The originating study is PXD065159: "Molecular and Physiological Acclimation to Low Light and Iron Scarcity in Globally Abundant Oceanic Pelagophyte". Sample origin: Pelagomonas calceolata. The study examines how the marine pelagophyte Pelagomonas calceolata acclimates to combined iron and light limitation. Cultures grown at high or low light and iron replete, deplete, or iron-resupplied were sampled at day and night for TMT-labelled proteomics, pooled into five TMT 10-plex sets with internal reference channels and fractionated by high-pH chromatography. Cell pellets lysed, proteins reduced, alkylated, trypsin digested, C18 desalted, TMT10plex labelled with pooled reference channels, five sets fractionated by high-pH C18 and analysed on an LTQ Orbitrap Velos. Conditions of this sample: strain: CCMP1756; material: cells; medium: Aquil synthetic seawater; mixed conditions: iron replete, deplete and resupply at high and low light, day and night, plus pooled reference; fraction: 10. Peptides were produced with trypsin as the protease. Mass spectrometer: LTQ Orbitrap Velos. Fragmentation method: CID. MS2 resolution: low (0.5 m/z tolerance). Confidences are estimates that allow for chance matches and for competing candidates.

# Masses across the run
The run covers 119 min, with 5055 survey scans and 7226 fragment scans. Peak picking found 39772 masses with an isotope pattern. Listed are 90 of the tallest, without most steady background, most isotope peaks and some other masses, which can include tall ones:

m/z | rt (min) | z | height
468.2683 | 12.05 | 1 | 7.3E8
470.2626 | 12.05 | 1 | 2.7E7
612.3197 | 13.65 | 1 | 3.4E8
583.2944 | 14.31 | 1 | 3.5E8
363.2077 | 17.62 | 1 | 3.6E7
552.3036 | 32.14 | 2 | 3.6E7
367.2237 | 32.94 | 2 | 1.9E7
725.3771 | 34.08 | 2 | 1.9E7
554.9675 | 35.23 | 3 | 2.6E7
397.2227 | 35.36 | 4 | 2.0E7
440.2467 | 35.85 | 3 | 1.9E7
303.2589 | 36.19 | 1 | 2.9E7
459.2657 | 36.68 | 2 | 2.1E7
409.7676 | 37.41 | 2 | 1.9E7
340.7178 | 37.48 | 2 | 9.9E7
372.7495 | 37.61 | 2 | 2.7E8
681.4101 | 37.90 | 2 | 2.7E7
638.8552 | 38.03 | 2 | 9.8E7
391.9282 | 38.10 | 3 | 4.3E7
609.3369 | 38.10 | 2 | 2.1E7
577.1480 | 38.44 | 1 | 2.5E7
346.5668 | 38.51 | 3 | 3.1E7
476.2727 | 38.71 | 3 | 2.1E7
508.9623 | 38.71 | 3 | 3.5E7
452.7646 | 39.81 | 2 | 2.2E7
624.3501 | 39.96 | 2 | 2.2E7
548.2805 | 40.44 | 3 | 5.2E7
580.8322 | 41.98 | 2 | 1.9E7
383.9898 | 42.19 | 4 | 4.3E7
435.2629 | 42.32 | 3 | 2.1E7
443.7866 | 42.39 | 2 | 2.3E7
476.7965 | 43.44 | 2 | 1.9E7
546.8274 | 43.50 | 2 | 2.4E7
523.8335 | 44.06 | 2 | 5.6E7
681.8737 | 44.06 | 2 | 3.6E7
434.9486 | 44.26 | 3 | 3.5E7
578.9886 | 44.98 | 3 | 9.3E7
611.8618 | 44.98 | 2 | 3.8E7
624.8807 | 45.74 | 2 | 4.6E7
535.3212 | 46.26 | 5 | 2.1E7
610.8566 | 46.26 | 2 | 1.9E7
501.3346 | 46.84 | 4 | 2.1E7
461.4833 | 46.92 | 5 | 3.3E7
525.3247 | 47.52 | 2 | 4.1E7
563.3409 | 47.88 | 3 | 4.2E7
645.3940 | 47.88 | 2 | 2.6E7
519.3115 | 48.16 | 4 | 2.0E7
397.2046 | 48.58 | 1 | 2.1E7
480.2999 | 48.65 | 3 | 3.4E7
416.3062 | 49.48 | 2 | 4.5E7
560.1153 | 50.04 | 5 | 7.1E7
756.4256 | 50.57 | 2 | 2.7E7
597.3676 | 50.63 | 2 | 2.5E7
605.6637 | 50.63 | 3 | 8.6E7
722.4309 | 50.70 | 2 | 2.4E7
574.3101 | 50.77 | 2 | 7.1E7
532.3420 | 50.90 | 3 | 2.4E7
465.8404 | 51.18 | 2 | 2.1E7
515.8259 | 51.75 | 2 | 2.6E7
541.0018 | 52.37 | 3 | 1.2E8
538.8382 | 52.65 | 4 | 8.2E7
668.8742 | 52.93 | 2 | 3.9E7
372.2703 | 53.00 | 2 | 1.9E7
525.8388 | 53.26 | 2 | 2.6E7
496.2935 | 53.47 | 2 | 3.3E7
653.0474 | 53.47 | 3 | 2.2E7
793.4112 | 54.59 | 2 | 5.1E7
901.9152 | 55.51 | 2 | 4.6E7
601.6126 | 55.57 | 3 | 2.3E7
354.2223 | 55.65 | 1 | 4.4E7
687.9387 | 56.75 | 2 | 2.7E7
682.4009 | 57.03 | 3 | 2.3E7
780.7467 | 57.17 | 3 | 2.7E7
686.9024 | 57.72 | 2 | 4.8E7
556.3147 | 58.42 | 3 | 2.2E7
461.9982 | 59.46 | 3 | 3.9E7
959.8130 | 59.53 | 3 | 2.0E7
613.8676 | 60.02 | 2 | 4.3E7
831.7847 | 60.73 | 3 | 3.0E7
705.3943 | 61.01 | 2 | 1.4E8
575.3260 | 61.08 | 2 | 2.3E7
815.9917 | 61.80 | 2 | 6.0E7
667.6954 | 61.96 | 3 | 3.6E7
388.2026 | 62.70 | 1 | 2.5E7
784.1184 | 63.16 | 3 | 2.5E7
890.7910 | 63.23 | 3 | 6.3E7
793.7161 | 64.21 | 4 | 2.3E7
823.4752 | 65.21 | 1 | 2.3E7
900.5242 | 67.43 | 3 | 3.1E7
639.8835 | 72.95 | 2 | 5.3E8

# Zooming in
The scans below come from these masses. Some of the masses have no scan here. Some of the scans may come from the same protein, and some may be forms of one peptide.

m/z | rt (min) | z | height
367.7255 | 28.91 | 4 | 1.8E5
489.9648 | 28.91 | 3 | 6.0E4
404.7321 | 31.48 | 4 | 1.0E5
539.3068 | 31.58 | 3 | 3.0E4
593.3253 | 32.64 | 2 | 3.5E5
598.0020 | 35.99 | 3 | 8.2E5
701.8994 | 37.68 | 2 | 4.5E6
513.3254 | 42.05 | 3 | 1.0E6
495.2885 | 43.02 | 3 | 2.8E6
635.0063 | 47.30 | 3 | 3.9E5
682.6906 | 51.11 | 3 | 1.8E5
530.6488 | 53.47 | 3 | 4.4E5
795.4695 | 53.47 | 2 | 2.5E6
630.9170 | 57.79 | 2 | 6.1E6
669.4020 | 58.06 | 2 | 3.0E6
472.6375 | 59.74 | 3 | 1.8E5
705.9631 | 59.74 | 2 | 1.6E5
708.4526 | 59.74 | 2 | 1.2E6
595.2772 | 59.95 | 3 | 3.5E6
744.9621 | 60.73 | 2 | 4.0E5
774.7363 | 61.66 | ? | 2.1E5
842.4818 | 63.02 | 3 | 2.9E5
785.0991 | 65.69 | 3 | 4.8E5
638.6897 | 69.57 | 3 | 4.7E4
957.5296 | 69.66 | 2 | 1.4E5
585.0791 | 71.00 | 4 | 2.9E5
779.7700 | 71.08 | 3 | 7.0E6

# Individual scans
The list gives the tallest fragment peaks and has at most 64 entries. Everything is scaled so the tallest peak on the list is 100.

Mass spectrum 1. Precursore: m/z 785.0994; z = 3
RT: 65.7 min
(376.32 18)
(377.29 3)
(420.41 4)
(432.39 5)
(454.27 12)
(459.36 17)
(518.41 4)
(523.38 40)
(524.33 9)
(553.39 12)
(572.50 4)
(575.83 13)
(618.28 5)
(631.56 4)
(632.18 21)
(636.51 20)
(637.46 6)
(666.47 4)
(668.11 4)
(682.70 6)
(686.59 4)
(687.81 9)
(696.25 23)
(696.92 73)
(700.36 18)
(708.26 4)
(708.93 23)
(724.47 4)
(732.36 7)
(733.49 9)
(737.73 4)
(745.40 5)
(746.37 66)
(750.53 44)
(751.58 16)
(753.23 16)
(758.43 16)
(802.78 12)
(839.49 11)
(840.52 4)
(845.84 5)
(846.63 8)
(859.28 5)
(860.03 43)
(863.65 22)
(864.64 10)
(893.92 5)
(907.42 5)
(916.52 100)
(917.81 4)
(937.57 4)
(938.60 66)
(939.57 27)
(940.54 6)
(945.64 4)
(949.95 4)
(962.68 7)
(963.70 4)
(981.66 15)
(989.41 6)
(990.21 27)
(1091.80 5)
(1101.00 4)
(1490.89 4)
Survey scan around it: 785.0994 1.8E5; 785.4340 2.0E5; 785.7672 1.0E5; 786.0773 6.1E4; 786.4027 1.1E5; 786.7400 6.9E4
What it could be:
1. (+229.16)-HDEIDVPNLEVLNLM(+15.99)K(+229.16) 99%
From: Plectin/eS10 N-terminal domain-containing protein (PCAL00307_LOCUS22697, A0A6U1IYL3)
Ions assigned: 376.32 is y1, 377.29 is y1 isotope, 420.41 is b5++, 432.39 is y5++, 454.27 is a2, 518.41 is b7++, 523.38 is y2, 524.33 is y2 isotope, 632.18 is b9++, 636.51 is y3, 637.46 is y3 isotope, 696.25 is b10++, 724.47 is b4, 733.49 is y4-NH3, 746.37 is b11++, 750.53 is y4, 751.58 is y4 isotope, 758.43 is y11++, 802.78 is b12++, 839.49 is b5, 840.52 is b5 isotope, 846.63 is y5-NH3, 863.65 is y5, 864.64 is y5 isotope, 938.60 is b6, 939.57 is b6 isotope, 945.64 is y6-NH3, 962.68 is y6, 963.70 is y6 isotope, 1091.80 is y7, 1490.89 is b11

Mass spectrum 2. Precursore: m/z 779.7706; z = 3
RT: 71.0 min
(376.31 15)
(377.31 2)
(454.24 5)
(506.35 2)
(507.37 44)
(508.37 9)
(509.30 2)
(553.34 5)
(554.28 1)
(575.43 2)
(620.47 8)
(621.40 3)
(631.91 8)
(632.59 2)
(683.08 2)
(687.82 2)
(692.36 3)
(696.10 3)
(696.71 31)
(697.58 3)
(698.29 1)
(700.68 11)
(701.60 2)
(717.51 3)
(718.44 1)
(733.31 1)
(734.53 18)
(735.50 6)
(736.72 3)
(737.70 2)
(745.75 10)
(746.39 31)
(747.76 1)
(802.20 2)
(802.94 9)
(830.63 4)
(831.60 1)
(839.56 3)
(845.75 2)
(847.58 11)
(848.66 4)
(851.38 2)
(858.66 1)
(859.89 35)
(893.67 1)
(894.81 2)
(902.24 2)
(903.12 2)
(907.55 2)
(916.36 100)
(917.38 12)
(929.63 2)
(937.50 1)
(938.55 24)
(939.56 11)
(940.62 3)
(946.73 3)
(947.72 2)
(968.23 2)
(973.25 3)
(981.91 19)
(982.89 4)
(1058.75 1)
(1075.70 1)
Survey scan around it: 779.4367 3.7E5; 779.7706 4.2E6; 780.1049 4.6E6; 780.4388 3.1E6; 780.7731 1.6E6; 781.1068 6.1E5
Relative to scan 1, this peptide measures about 15.99 Da lighter. Recurring here: scan 1's b5, b6, b9++, b10++, b11++ and y1. Shifted by that mass: that scan's y2 to 507.37, y3 to 620.47, y4 to 734.53, y5 to 847.58, y6 to 946.73.
What it could be:
1. (+229.16)-HDEIDVPNLEVLNLMK(+229.16) 99%
From: Plectin/eS10 N-terminal domain-containing protein (PCAL00307_LOCUS22697, A0A6U1IYL3)
Ions assigned: 376.31 is y1, 377.31 is y1 isotope, 454.24 is a2, 507.37 is y2, 508.37 is y2 isotope, 575.43 is b8++, 620.47 is y3, 621.40 is y3 isotope, 631.91 is b9++, 696.71 is b10++, 700.68 is y10++, 717.51 is y4-NH3, 718.44 is y4-NH3 isotope, 734.53 is y4, 735.50 is y4 isotope, 746.39 is b11++, 830.63 is y5-NH3, 831.60 is y5-NH3 isotope, 839.56 is b5, 847.58 is y5, 848.66 is y5 isotope, 859.89 is b13++, 916.36 is b14++, 938.55 is b6, 939.56 is b6 isotope, 946.73 is y6, 947.72 is y6 isotope, 981.91 is b15++

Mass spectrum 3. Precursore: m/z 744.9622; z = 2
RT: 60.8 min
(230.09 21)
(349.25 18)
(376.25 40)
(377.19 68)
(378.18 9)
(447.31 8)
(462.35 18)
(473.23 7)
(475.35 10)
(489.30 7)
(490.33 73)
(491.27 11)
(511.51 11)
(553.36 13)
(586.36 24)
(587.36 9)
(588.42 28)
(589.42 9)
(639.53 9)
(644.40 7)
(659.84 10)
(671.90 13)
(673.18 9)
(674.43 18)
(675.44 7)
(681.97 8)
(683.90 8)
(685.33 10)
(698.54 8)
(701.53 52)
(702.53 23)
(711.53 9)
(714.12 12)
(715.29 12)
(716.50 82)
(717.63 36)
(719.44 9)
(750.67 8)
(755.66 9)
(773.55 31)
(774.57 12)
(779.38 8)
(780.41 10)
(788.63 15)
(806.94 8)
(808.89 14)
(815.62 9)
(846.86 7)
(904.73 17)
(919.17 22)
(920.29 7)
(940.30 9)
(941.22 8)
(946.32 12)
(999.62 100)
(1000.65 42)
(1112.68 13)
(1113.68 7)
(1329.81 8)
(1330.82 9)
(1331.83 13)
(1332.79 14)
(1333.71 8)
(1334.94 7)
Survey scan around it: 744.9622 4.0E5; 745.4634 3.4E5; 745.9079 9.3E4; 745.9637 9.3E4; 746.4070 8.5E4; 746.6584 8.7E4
What it could be:
1. (+229.16)-FLPSVPTAAK(+229.16) 99%
From: AAA+ ATPase domain-containing protein (PECAL_4P08600, A0A8J2WYK5)
Ions assigned: 349.25 is a1, 376.25 is y1, 377.19 is b1, 378.18 is b1 isotope, 447.31 is y2, 462.35 is a2, 473.23 is b2-NH3, 490.33 is b2, 491.27 is b2 isotope, 587.36 is b3, 674.43 is b4, 675.44 is b4 isotope, 698.54 is y5-H2O, 716.50 is y5, 717.63 is y5 isotope, 773.55 is b5, 774.57 is b5 isotope, 815.62 is y6, 999.62 is y8, 1000.65 is y8 isotope, 1112.68 is y9, 1113.68 is b9

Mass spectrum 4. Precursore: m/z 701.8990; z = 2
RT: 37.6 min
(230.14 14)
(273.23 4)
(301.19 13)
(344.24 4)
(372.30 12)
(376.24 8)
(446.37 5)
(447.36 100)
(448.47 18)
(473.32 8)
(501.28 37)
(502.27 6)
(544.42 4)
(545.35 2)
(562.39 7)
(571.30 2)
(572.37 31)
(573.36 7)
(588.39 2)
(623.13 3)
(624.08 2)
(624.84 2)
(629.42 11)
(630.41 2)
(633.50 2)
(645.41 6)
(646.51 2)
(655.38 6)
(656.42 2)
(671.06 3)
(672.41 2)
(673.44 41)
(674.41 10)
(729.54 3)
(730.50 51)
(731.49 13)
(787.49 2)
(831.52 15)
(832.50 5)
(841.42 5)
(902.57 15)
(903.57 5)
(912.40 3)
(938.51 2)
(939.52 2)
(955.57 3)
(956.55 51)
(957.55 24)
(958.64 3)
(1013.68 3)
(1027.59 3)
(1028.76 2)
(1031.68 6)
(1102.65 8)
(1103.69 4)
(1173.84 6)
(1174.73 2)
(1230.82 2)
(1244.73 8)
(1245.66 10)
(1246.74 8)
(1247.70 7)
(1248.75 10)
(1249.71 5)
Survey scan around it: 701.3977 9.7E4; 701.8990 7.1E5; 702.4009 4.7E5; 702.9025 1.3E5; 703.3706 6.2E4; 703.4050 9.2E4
What it could be:
1. (+229.16)-AAEATPADAK(+229.16) 99%
From: Uncharacterized protein (PCAL00307_LOCUS17096, A0A7S4EB54)
Ions assigned: 273.23 is a1, 301.19 is b1, 344.24 is a2, 372.30 is b2, 376.24 is y1, 447.36 is y2, 448.47 is y2 isotope, 473.32 is a3, 501.28 is b3, 502.27 is b3 isotope, 562.39 is y3, 572.37 is b4, 573.36 is b4 isotope, 633.50 is y4, 645.41 is a5, 655.38 is b5-H2O, 656.42 is b5-H2O isotope, 673.44 is b5, 674.41 is b5 isotope, 730.50 is y5, 731.49 is y5 isotope, 831.52 is y6, 832.50 is y6 isotope, 841.42 is b7, 902.57 is y7, 903.57 is y7 isotope, 938.51 is b8-H2O, 956.55 is b8, 957.55 is b8 isotope, 1013.68 is y8-H2O, 1027.59 is b9, 1028.76 is b9 isotope, 1031.68 is y8, 1102.65 is y9, 1103.69 is y9 isotope

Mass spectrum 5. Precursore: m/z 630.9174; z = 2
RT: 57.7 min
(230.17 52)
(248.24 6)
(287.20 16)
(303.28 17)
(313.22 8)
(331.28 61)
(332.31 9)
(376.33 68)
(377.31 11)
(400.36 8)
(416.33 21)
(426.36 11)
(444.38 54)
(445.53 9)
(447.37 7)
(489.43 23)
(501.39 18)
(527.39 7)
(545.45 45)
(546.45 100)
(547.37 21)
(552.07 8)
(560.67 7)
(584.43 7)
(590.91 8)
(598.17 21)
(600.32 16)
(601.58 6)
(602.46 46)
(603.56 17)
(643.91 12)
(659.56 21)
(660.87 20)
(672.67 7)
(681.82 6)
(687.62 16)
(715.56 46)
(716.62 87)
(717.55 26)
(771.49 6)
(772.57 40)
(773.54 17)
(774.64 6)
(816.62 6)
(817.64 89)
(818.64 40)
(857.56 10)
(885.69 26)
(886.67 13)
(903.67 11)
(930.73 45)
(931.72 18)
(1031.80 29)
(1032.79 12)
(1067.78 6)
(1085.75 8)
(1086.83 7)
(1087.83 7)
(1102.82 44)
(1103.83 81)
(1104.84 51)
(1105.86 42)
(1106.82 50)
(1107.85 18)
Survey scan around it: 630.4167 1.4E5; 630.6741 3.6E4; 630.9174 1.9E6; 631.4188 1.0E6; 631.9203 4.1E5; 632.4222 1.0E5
What it could be:
1. (+229.16)-TITGLGLK(+229.16) 99%
From: 50S ribosomal protein L12, chloroplastic (PCAL00307_LOCUS5842, A0A7S3ZQF9)
Ions assigned: 303.28 is a1, 331.28 is b1, 376.33 is y1, 377.31 is y1 isotope, 400.36 is y6-H2O++, 416.33 is a2, 426.36 is b2-H2O, 444.38 is b2, 445.53 is b2 isotope, 489.43 is y2, 527.39 is b3-H2O, 545.45 is b3, 546.45 is y3, 547.37 is y3 isotope, 584.43 is b4-H2O, 602.46 is b4, 603.56 is b4 isotope, 659.56 is y4, 715.56 is b5, 716.62 is y5, 717.55 is y5 isotope, 772.57 is b6, 773.54 is b6 isotope, 817.64 is y6, 818.64 is y6 isotope, 885.69 is b7, 886.67 is b7 isotope, 930.73 is y7, 931.72 is y7 isotope

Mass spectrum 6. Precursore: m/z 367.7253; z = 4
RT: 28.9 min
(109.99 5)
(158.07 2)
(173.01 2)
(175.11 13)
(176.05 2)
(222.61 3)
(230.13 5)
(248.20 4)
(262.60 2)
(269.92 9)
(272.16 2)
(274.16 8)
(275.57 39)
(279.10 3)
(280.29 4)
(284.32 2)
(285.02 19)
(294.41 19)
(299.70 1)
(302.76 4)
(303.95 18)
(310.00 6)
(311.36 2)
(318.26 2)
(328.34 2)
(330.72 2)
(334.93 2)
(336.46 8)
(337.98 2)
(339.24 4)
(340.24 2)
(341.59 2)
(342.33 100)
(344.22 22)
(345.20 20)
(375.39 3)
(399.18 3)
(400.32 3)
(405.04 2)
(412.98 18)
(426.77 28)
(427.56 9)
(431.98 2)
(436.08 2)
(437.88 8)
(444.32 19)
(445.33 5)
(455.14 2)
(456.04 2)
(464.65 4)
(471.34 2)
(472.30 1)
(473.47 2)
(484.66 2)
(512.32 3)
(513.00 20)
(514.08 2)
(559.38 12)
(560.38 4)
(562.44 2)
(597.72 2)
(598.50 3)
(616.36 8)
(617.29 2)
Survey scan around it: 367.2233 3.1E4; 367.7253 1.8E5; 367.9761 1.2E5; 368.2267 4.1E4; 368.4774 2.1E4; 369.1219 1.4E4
What it could be:
1. (+229.16)-K(+229.16)QHGDVAVR 99%
From: Intraflagellar transport protein 46 homolog (PECAL_5P20120, A0A8J2SVY8)
Ions assigned: 109.99 is Imm-H, 175.11 is y1, 222.61 is y4++, 274.16 is y2, 280.29 is y5++, 294.41 is b1++, 303.95 is b4+++, 342.33 is b5+++, 345.20 is y3, 426.77 is b3++, 444.32 is y4, 445.33 is y4 isotope, 513.00 is b5++, 559.38 is y5 or a1, 562.44 is b6++, 616.36 is y6, 617.29 is y6 isotope

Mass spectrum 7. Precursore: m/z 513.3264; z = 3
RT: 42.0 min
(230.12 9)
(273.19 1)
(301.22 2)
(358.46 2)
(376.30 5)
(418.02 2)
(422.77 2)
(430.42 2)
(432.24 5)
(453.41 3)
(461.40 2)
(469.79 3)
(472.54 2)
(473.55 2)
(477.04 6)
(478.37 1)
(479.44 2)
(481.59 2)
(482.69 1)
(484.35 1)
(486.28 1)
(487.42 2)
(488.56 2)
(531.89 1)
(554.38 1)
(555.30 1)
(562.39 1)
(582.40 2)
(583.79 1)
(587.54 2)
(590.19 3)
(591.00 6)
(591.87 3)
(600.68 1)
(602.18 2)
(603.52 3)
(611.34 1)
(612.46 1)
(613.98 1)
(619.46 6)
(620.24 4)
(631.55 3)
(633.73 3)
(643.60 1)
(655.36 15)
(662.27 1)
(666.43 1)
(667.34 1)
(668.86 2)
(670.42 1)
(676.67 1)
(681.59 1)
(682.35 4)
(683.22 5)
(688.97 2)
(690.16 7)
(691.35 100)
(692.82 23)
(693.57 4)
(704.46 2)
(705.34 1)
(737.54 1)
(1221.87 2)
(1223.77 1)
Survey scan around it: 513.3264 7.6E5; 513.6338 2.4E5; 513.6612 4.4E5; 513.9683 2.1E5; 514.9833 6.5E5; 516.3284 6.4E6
What it could be:
1. (+229.16)-AGFGAATK(+229.16)K(+229.16) 90%
From: Uncharacterized protein (PECAL_1P20270, A0A8J2SDD2)
Ions assigned: 301.22 is b1, 376.30 is y1, 418.02 is y3++, 453.41 is y4++, 591.00 is y7++, 619.46 is y8++

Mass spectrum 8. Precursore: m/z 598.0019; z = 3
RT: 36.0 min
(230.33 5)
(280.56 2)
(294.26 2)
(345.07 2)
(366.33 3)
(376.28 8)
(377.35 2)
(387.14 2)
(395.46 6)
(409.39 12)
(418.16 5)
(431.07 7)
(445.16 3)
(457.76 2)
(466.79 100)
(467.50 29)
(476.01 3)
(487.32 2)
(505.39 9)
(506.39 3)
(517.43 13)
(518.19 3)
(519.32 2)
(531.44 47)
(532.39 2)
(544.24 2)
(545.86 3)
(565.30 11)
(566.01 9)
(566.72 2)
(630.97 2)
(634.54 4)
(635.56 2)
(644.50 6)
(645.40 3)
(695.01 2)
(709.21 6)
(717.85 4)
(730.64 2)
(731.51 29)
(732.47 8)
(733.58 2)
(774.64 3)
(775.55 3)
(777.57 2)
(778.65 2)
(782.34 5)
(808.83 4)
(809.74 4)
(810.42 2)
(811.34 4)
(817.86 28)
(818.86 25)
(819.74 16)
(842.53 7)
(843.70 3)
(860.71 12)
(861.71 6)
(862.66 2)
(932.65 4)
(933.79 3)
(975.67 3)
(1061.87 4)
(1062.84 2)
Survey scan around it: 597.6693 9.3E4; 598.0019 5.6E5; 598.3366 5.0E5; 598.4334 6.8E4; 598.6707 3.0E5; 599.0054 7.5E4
What it could be:
1. (+229.16)-K(+229.16)TEDEPEEK(+229.16) 99%
From: Ubiquitin carboxyl-terminal hydrolase (PECAL_2P06700, A0A8J2SDA9)
Ions assigned: 366.33 is y4++, 376.28 is y1, 377.35 is y1 isotope, 409.39 is b3++, 431.07 is y5++, 466.79 is b4++, 505.39 is y2, 506.39 is y2 isotope, 531.44 is b5++, 634.54 is y3, 635.56 is y3 isotope, 644.50 is b7++, 709.21 is b8++, 731.51 is y4, 732.47 is y4 isotope, 842.53 is y5-H2O, 843.70 is y5-H2O isotope, 860.71 is y5, 861.71 is y5 isotope, 932.65 is b4, 933.79 is b4 isotope, 975.67 is y6

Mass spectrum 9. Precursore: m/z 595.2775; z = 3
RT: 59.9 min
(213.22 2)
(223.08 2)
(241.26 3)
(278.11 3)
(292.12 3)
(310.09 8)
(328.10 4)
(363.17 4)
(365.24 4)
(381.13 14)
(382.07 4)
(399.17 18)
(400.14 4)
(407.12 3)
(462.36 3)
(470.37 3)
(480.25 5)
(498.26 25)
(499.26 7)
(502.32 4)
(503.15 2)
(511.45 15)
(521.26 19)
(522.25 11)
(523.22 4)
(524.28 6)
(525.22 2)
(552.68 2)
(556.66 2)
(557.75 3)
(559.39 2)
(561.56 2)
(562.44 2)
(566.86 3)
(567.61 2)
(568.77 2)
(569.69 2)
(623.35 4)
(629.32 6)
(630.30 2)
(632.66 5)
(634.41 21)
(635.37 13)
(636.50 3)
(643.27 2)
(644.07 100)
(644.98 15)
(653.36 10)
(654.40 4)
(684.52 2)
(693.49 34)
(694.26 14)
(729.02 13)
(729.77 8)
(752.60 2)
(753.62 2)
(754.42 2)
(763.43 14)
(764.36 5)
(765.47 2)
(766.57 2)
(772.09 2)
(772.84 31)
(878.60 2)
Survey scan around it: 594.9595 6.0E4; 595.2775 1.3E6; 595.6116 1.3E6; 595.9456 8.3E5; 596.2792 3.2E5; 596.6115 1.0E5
What it could be: unknown

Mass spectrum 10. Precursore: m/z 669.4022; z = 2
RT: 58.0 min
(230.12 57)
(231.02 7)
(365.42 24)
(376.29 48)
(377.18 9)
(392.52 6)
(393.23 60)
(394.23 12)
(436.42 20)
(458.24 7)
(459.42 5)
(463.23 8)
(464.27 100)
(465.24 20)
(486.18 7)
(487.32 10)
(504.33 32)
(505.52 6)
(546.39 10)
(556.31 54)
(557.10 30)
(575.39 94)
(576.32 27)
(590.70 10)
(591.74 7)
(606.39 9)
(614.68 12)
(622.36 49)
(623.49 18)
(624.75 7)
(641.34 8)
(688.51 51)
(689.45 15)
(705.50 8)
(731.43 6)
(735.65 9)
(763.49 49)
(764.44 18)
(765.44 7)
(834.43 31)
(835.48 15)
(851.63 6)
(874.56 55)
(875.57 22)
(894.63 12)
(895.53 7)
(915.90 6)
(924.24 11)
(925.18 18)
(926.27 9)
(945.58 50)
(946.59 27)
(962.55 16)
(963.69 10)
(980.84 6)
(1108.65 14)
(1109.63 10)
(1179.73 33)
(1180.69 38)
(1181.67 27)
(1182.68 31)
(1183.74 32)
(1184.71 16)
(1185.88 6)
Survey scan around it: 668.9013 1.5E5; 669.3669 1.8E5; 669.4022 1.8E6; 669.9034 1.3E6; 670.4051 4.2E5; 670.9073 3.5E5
What it could be:
1. (+229.16)-YAWIAQK(+229.16) 99%
From: Uncharacterized protein (PCAL00307_LOCUS17096, A0A7S4EB54)
Ions assigned: 376.29 is y1, 377.18 is y1 isotope, 393.23 is b1, 394.23 is b1 isotope, 436.42 is a2, 464.27 is b2, 465.24 is b2 isotope, 487.32 is y2-NH3, 504.33 is y2, 505.52 is y2 isotope, 575.39 is y3, 576.32 is y3 isotope, 622.36 is a3, 688.51 is y4, 689.45 is y4 isotope, 763.49 is b4, 764.44 is b4 isotope, 834.43 is b5, 835.48 is b5 isotope, 874.56 is y5, 875.57 is y5 isotope, 945.58 is y6, 946.59 is y6 isotope, 962.55 is b6, 963.69 is b6 isotope

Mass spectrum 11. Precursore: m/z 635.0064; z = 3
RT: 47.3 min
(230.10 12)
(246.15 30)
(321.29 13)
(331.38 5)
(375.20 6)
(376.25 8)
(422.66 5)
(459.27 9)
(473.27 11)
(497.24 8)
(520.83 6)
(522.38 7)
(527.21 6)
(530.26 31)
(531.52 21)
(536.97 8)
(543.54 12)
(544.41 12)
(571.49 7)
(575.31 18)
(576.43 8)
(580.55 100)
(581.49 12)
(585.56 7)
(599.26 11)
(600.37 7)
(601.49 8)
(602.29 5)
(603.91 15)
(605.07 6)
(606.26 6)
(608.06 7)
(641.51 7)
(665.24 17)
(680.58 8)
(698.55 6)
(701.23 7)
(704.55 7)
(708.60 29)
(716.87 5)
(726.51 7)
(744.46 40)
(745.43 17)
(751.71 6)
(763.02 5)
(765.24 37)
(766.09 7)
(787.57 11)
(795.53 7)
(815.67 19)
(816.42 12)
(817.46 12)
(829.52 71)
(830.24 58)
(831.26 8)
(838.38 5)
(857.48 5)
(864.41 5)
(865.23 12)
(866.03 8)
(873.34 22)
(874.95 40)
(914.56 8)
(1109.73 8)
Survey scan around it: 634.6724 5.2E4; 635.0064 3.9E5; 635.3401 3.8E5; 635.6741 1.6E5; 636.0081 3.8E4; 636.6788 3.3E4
What it could be:
1. (+229.16)-TAAGVDSVRLEAEEAR 99%
From: Uncharacterized protein (PECAL_5P01890, A0A8J2X249)
Ions assigned: 246.15 is y2, 331.38 is b1, 375.20 is y3, 473.27 is b3, 530.26 is b4, 536.97 is y9++, 575.31 is y5, 576.43 is y5 isotope, 580.55 is y10++, 665.24 is b11++, 726.51 is b6-H2O, 744.46 is b6, 745.43 is b6 isotope, 765.24 is b13++, 817.46 is y7, 829.52 is b14++, 865.23 is b15++

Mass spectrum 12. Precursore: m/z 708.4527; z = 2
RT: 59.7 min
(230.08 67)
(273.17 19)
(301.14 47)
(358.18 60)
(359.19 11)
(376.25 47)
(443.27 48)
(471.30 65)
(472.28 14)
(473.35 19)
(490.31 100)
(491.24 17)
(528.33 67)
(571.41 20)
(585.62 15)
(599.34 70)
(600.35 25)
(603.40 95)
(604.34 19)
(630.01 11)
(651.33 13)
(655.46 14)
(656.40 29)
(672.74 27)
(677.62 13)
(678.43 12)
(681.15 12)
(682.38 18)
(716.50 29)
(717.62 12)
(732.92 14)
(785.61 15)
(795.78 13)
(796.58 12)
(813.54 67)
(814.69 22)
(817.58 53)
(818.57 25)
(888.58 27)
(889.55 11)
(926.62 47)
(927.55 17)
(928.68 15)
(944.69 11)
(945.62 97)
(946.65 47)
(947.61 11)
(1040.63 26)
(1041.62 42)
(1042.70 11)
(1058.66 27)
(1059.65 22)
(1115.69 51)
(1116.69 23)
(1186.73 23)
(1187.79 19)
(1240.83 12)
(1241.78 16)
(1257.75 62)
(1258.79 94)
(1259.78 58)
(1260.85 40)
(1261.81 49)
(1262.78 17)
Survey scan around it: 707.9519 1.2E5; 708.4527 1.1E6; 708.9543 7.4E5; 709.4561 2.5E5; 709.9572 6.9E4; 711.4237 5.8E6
What it could be:
1. (+229.16)-AGLGATLLNK(+229.16) 99%
From: Uncharacterized protein (PECAL_1P20270, A0A8J2SDD2)
Ions assigned: 273.17 is a1, 301.14 is b1, 358.18 is b2, 376.25 is y1, 443.27 is a3, 471.30 is b3, 473.35 is y7++ or y2-NH3, 490.31 is y2, 491.24 is y2 isotope, 528.33 is b4, 571.41 is a5, 599.34 is b5, 600.35 is b5 isotope, 603.40 is y3, 604.34 is y3 isotope, 682.38 is b6-H2O, 716.50 is y4, 717.62 is y4 isotope, 813.54 is b7, 814.69 is b7 isotope, 817.58 is y5, 818.57 is y5 isotope, 888.58 is y6, 889.55 is y6 isotope, 926.62 is b8, 945.62 is y7, 946.65 is y7 isotope, 1040.63 is b9, 1058.66 is y8, 1059.65 is y8 isotope, 1115.69 is y9, 1116.69 is y9 isotope

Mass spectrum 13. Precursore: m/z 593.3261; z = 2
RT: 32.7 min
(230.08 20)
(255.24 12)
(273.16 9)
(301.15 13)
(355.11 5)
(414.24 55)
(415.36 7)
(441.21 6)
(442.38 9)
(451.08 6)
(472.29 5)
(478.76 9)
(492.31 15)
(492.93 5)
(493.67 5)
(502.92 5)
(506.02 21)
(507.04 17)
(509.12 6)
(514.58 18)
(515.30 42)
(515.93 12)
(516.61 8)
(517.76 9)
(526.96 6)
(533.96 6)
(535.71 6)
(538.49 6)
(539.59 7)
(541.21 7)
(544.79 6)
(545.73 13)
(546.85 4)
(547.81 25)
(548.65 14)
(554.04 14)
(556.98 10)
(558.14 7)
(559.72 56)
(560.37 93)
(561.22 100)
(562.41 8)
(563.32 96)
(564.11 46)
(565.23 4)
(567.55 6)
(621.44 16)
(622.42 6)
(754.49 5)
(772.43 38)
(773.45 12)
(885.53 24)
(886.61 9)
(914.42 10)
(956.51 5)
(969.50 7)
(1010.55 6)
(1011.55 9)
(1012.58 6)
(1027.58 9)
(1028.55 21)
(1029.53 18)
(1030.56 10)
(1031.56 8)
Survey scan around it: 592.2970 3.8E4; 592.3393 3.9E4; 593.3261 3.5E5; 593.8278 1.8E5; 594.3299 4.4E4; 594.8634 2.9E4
What it could be: none found

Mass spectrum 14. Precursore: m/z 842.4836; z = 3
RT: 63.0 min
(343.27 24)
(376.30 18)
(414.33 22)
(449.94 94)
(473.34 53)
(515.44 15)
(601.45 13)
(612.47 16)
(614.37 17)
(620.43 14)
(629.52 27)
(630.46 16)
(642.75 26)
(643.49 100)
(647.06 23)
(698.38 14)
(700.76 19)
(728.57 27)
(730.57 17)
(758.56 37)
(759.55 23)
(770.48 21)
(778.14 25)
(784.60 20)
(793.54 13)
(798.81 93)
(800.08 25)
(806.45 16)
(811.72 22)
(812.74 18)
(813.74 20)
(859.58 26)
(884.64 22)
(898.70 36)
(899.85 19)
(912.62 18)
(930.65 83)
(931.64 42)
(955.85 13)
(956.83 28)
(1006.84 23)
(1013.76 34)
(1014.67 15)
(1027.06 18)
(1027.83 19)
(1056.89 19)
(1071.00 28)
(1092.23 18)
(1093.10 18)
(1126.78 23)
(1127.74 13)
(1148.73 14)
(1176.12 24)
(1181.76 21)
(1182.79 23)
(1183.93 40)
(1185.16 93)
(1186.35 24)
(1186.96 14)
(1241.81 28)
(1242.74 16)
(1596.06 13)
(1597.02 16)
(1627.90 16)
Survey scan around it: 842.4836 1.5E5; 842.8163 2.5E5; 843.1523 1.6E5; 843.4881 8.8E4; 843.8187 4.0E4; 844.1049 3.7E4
What it could be:
1. (+229.16)-LATNETAPVDSALDAVVRPK(+229.16) 99%
From: Uncharacterized protein (PECAL_5P05090, A0A8J2X5G6)
Ions assigned: 343.27 is b1, 376.30 is y1, 414.33 is b2, 449.94 is y6++, 473.34 is y2, 515.44 is b3, 601.45 is a4, 629.52 is y3 or b4, 700.76 is y11++ or b12++, 728.57 is y4, 730.57 is a5, 758.56 is b5, 759.55 is b5 isotope, 798.81 is y13++, 859.58 is b6, 884.64 is y15++, 898.70 is y6, 912.62 is b7-H2O, 930.65 is b7, 931.64 is b7 isotope, 1013.76 is y7, 1014.67 is y7 isotope, 1027.06 is b18++, 1056.89 is y18++, 1092.23 is y19++, 1126.78 is y8 or b9, 1241.81 is b10, 1242.74 is b10 isotope, 1596.06 is y13, 1597.02 is y13 isotope, 1627.90 is b14

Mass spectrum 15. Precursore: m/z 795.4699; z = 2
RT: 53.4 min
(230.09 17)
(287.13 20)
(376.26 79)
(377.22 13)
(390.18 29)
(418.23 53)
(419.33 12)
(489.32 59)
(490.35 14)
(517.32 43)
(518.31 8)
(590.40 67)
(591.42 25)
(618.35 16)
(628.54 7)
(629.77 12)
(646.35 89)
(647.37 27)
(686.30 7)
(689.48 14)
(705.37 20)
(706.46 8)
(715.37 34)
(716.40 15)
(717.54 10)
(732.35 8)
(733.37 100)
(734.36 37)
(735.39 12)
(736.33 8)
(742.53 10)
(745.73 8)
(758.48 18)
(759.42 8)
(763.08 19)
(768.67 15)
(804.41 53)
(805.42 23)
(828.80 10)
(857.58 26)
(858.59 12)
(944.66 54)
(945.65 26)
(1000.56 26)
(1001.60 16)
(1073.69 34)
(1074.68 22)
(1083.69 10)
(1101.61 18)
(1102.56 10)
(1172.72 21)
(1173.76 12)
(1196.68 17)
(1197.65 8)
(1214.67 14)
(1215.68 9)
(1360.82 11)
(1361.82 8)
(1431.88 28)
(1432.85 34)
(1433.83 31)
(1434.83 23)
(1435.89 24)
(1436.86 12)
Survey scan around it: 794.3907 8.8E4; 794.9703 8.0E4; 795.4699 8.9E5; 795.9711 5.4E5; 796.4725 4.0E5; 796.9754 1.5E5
What it could be:
1. (+229.16)-GMVESAPVTIK(+229.16) 99%
From: 50S ribosomal protein L12, chloroplastic (PCAL00307_LOCUS5842, A0A7S3ZQF9)
Ions assigned: 287.13 is b1, 376.26 is y1, 377.22 is y1 isotope, 390.18 is a2, 418.23 is b2, 419.33 is b2 isotope, 489.32 is y2 or a3, 517.32 is b3, 518.31 is b3 isotope, 590.40 is y3, 591.42 is y3 isotope, 618.35 is a4, 628.54 is b4-H2O, 646.35 is b4, 647.37 is b4 isotope, 689.48 is y4, 705.37 is a5, 715.37 is b5-H2O, 716.40 is b5-H2O isotope, 733.37 is b5, 734.36 is b5 isotope, 804.41 is b6, 805.42 is b6 isotope, 857.58 is y6, 858.59 is y6 isotope, 944.66 is y7, 945.65 is y7 isotope, 1000.56 is b8, 1001.60 is b8 isotope, 1073.69 is y8, 1074.68 is y8 isotope, 1101.61 is b9, 1102.56 is b9 isotope, 1172.72 is y9, 1173.76 is y9 isotope, 1196.68 is b10-H2O, 1214.67 is b10, 1215.68 is b10 isotope

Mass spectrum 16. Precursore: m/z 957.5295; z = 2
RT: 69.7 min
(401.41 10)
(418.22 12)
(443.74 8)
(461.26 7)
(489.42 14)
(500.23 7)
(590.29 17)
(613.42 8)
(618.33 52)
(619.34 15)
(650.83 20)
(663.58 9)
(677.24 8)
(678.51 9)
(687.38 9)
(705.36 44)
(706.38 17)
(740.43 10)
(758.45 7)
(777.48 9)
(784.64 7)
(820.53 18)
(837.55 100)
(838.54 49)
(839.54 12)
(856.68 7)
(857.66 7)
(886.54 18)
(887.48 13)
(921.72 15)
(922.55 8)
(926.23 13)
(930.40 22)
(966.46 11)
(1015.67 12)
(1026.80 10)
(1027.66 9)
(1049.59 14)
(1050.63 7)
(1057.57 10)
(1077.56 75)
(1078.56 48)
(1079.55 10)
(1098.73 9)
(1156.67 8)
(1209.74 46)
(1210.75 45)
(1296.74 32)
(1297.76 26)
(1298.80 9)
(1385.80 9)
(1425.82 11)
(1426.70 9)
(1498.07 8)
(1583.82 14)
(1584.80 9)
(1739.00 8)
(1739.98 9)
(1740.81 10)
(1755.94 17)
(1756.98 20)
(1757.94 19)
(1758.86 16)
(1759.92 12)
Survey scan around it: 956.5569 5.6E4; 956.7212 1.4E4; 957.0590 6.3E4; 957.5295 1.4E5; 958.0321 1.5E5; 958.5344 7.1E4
What it could be:
1. (+229.16)-TSAESPFQPPLELLR 98%
From: AAA+ ATPase domain-containing protein (PECAL_4P08600, A0A8J2WYK5)
Ions assigned: 401.41 is y3, 418.22 is b2, 461.26 is a3, 489.42 is b3, 590.29 is a4, 618.33 is b4, 619.34 is b4 isotope, 677.24 is a5, 687.38 is b5-H2O, 705.36 is b5, 706.38 is b5 isotope, 740.43 is y6, 820.53 is y7-NH3, 837.55 is y7, 838.54 is y7 isotope, 1049.59 is a8, 1077.56 is b8, 1078.56 is b8 isotope, 1156.67 is b9-H2O, 1209.74 is y10, 1296.74 is y11, 1297.76 is y11 isotope, 1425.82 is y12, 1426.70 is y12 isotope, 1583.82 is y14, 1584.80 is y14 isotope, 1739.98 is b14, 1740.81 is b14 isotope

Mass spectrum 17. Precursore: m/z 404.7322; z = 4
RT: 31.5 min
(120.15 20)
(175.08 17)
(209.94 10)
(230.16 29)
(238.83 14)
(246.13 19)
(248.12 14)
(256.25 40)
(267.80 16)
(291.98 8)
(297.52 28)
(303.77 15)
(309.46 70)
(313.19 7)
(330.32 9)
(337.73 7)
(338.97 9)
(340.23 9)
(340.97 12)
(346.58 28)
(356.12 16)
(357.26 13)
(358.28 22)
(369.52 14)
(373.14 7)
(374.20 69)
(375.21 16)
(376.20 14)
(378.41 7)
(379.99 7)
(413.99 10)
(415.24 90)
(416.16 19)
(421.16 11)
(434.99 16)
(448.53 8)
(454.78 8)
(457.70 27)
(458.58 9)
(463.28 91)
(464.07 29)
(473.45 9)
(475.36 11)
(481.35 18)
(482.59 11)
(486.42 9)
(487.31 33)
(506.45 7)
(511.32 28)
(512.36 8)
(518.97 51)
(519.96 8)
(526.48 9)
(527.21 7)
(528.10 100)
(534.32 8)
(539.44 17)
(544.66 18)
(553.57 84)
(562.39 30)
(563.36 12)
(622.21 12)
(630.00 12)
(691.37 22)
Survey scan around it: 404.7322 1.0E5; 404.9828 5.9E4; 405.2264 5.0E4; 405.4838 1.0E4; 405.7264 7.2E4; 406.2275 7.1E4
What it could be:
1. (+229.16)-QGFEGK(+229.16)HQAR 99%
From: Gfo/Idh/MocA-like oxidoreductase N-terminal domain-containing protein (PCAL00307_LOCUS18452, A0A7S4A445)
Ions assigned: 120.15 is Imm-F, 175.08 is y1, 246.13 is y2, 256.25 is y4++, 309.46 is y6+++, 358.28 is b1, 374.20 is y3, 375.21 is y3 isotope, 415.24 is b2, 416.16 is b2 isotope, 434.99 is y5++, 463.28 is y6++, 511.32 is y4, 512.36 is y4 isotope, 528.10 is y7++, 534.32 is a3, 553.57 is b6++, 562.39 is b3, 563.36 is b3 isotope, 630.00 is y9++, 691.37 is b4

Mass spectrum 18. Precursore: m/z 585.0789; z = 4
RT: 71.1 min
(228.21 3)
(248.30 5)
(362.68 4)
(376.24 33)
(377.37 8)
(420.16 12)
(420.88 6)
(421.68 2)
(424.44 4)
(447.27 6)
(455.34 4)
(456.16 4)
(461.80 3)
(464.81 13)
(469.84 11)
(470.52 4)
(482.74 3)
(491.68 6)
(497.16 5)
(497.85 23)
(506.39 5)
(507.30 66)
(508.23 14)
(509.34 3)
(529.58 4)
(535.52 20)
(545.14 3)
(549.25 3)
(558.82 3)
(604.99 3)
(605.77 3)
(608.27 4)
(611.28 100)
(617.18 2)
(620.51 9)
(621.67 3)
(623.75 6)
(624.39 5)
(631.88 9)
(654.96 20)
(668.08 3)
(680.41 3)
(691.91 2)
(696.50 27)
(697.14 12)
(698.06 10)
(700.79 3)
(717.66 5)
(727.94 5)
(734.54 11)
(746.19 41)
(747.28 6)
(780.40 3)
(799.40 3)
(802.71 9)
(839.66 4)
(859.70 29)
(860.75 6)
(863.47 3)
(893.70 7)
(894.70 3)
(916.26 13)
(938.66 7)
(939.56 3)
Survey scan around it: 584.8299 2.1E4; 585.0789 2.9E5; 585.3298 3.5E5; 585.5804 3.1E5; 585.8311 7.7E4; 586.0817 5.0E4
Same neutral mass as scan 2, in a different charge state and at about the same time. Shared peaks include that scan's b10++, b11++, b13++, b14++, y1, y2, y3 and y4.
What it could be:
1. (+229.16)-HDEIDVPNLEVLNLMK(+229.16) 99%
From: Plectin/eS10 N-terminal domain-containing protein (PCAL00307_LOCUS22697, A0A6U1IYL3)
Ions assigned: 376.24 is y1, 377.37 is y1 isotope, 420.16 is b5++, 469.84 is b6++, 507.30 is y2, 508.23 is y2 isotope, 611.28 is b3, 620.51 is y3, 621.67 is y3 isotope, 631.88 is b9++, 696.50 is b10++, 734.54 is y4, 746.19 is b11++, 802.71 is b12++, 859.70 is b13++, 916.26 is b14++, 938.66 is b6, 939.56 is b6 isotope

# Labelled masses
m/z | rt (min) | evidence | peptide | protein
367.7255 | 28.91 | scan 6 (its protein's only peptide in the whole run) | (+229.16)-K(+229.16)QHGDVAVR | Intraflagellar transport protein 46 homolog (A0A8J2SVY8) (rests on one peptide)
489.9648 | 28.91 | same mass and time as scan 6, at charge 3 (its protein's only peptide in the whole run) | (+229.16)-K(+229.16)QHGDVAVR | Intraflagellar transport protein 46 homolog (A0A8J2SVY8) (rests on one peptide)
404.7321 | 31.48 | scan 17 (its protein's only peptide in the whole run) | (+229.16)-QGFEGK(+229.16)HQAR | Gfo/Idh/MocA-like oxidoreductase N-terminal domain-containing protein (A0A7S4A445) (rests on one peptide)
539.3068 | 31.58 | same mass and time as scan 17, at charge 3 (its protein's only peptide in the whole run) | (+229.16)-QGFEGK(+229.16)HQAR | Gfo/Idh/MocA-like oxidoreductase N-terminal domain-containing protein (A0A7S4A445) (rests on one peptide)
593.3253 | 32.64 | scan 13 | unassigned | -
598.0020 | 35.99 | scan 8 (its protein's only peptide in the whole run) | (+229.16)-K(+229.16)TEDEPEEK(+229.16) | Ubiquitin carboxyl-terminal hydrolase (A0A8J2SDA9) (rests on one peptide)
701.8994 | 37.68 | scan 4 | (+229.16)-AAEATPADAK(+229.16) | Uncharacterized protein (A0A7S4EB54)
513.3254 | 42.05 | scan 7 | (+229.16)-AGFGAATK(+229.16)K(+229.16) | Uncharacterized protein (A0A8J2SDD2)
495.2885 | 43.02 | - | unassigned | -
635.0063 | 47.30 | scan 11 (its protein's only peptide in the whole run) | (+229.16)-TAAGVDSVRLEAEEAR | Uncharacterized protein (A0A8J2X249) (rests on one peptide)
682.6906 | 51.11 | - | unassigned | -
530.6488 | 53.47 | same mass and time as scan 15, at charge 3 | (+229.16)-GMVESAPVTIK(+229.16) | 50S ribosomal protein L12, chloroplastic (A0A7S3ZQF9)
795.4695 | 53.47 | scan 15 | (+229.16)-GMVESAPVTIK(+229.16) | 50S ribosomal protein L12, chloroplastic (A0A7S3ZQF9)
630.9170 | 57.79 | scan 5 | (+229.16)-TITGLGLK(+229.16) | 50S ribosomal protein L12, chloroplastic (A0A7S3ZQF9)
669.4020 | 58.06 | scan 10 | (+229.16)-YAWIAQK(+229.16) | Uncharacterized protein (A0A7S4EB54)
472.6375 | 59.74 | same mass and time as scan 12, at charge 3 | (+229.16)-AGLGATLLNK(+229.16) | Uncharacterized protein (A0A8J2SDD2)
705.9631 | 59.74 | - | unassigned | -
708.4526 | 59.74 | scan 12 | (+229.16)-AGLGATLLNK(+229.16) | Uncharacterized protein (A0A8J2SDD2)
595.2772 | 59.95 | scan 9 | unassigned | -
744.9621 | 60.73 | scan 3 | (+229.16)-FLPSVPTAAK(+229.16) | AAA+ ATPase domain-containing protein (A0A8J2WYK5)
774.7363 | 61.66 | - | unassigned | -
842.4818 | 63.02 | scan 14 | (+229.16)-LATNETAPVDSALDAVVRPK(+229.16) | Uncharacterized protein (A0A8J2X5G6)
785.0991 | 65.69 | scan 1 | (+229.16)-HDEIDVPNLEVLNLM(+15.99)K(+229.16) | Plectin/eS10 N-terminal domain-containing protein (A0A6U1IYL3)
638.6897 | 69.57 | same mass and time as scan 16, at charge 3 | (+229.16)-TSAESPFQPPLELLR | AAA+ ATPase domain-containing protein (A0A8J2WYK5)
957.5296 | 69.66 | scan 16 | (+229.16)-TSAESPFQPPLELLR | AAA+ ATPase domain-containing protein (A0A8J2WYK5)
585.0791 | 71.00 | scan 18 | (+229.16)-HDEIDVPNLEVLNLMK(+229.16) | Plectin/eS10 N-terminal domain-containing protein (A0A6U1IYL3)
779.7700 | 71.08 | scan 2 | (+229.16)-HDEIDVPNLEVLNLMK(+229.16) | Plectin/eS10 N-terminal domain-containing protein (A0A6U1IYL3)

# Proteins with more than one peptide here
- Scans 3 and 16: 2 peptides of AAA+ ATPase domain-containing protein (PECAL_4P08600, A0A8J2WYK5). These scans cover residues 158-167 and 2565-2579 of its 4322 residues.
- Scans 4 and 10: 2 peptides of Uncharacterized protein (PCAL00307_LOCUS17096, A0A7S4EB54). These scans cover residues 66-72 and 437-446 of its 635 residues.
- Scans 5 and 15: 2 peptides of 50S ribosomal protein L12, chloroplastic (PCAL00307_LOCUS5842, A0A7S3ZQF9). These scans cover residues 111-118 and 122-132 of its 157 residues.
- Scans 7 and 12: 2 peptides of Uncharacterized protein (PECAL_1P20270, A0A8J2SDD2). These scans cover residues 30-38 and 178-187 of its 217 residues.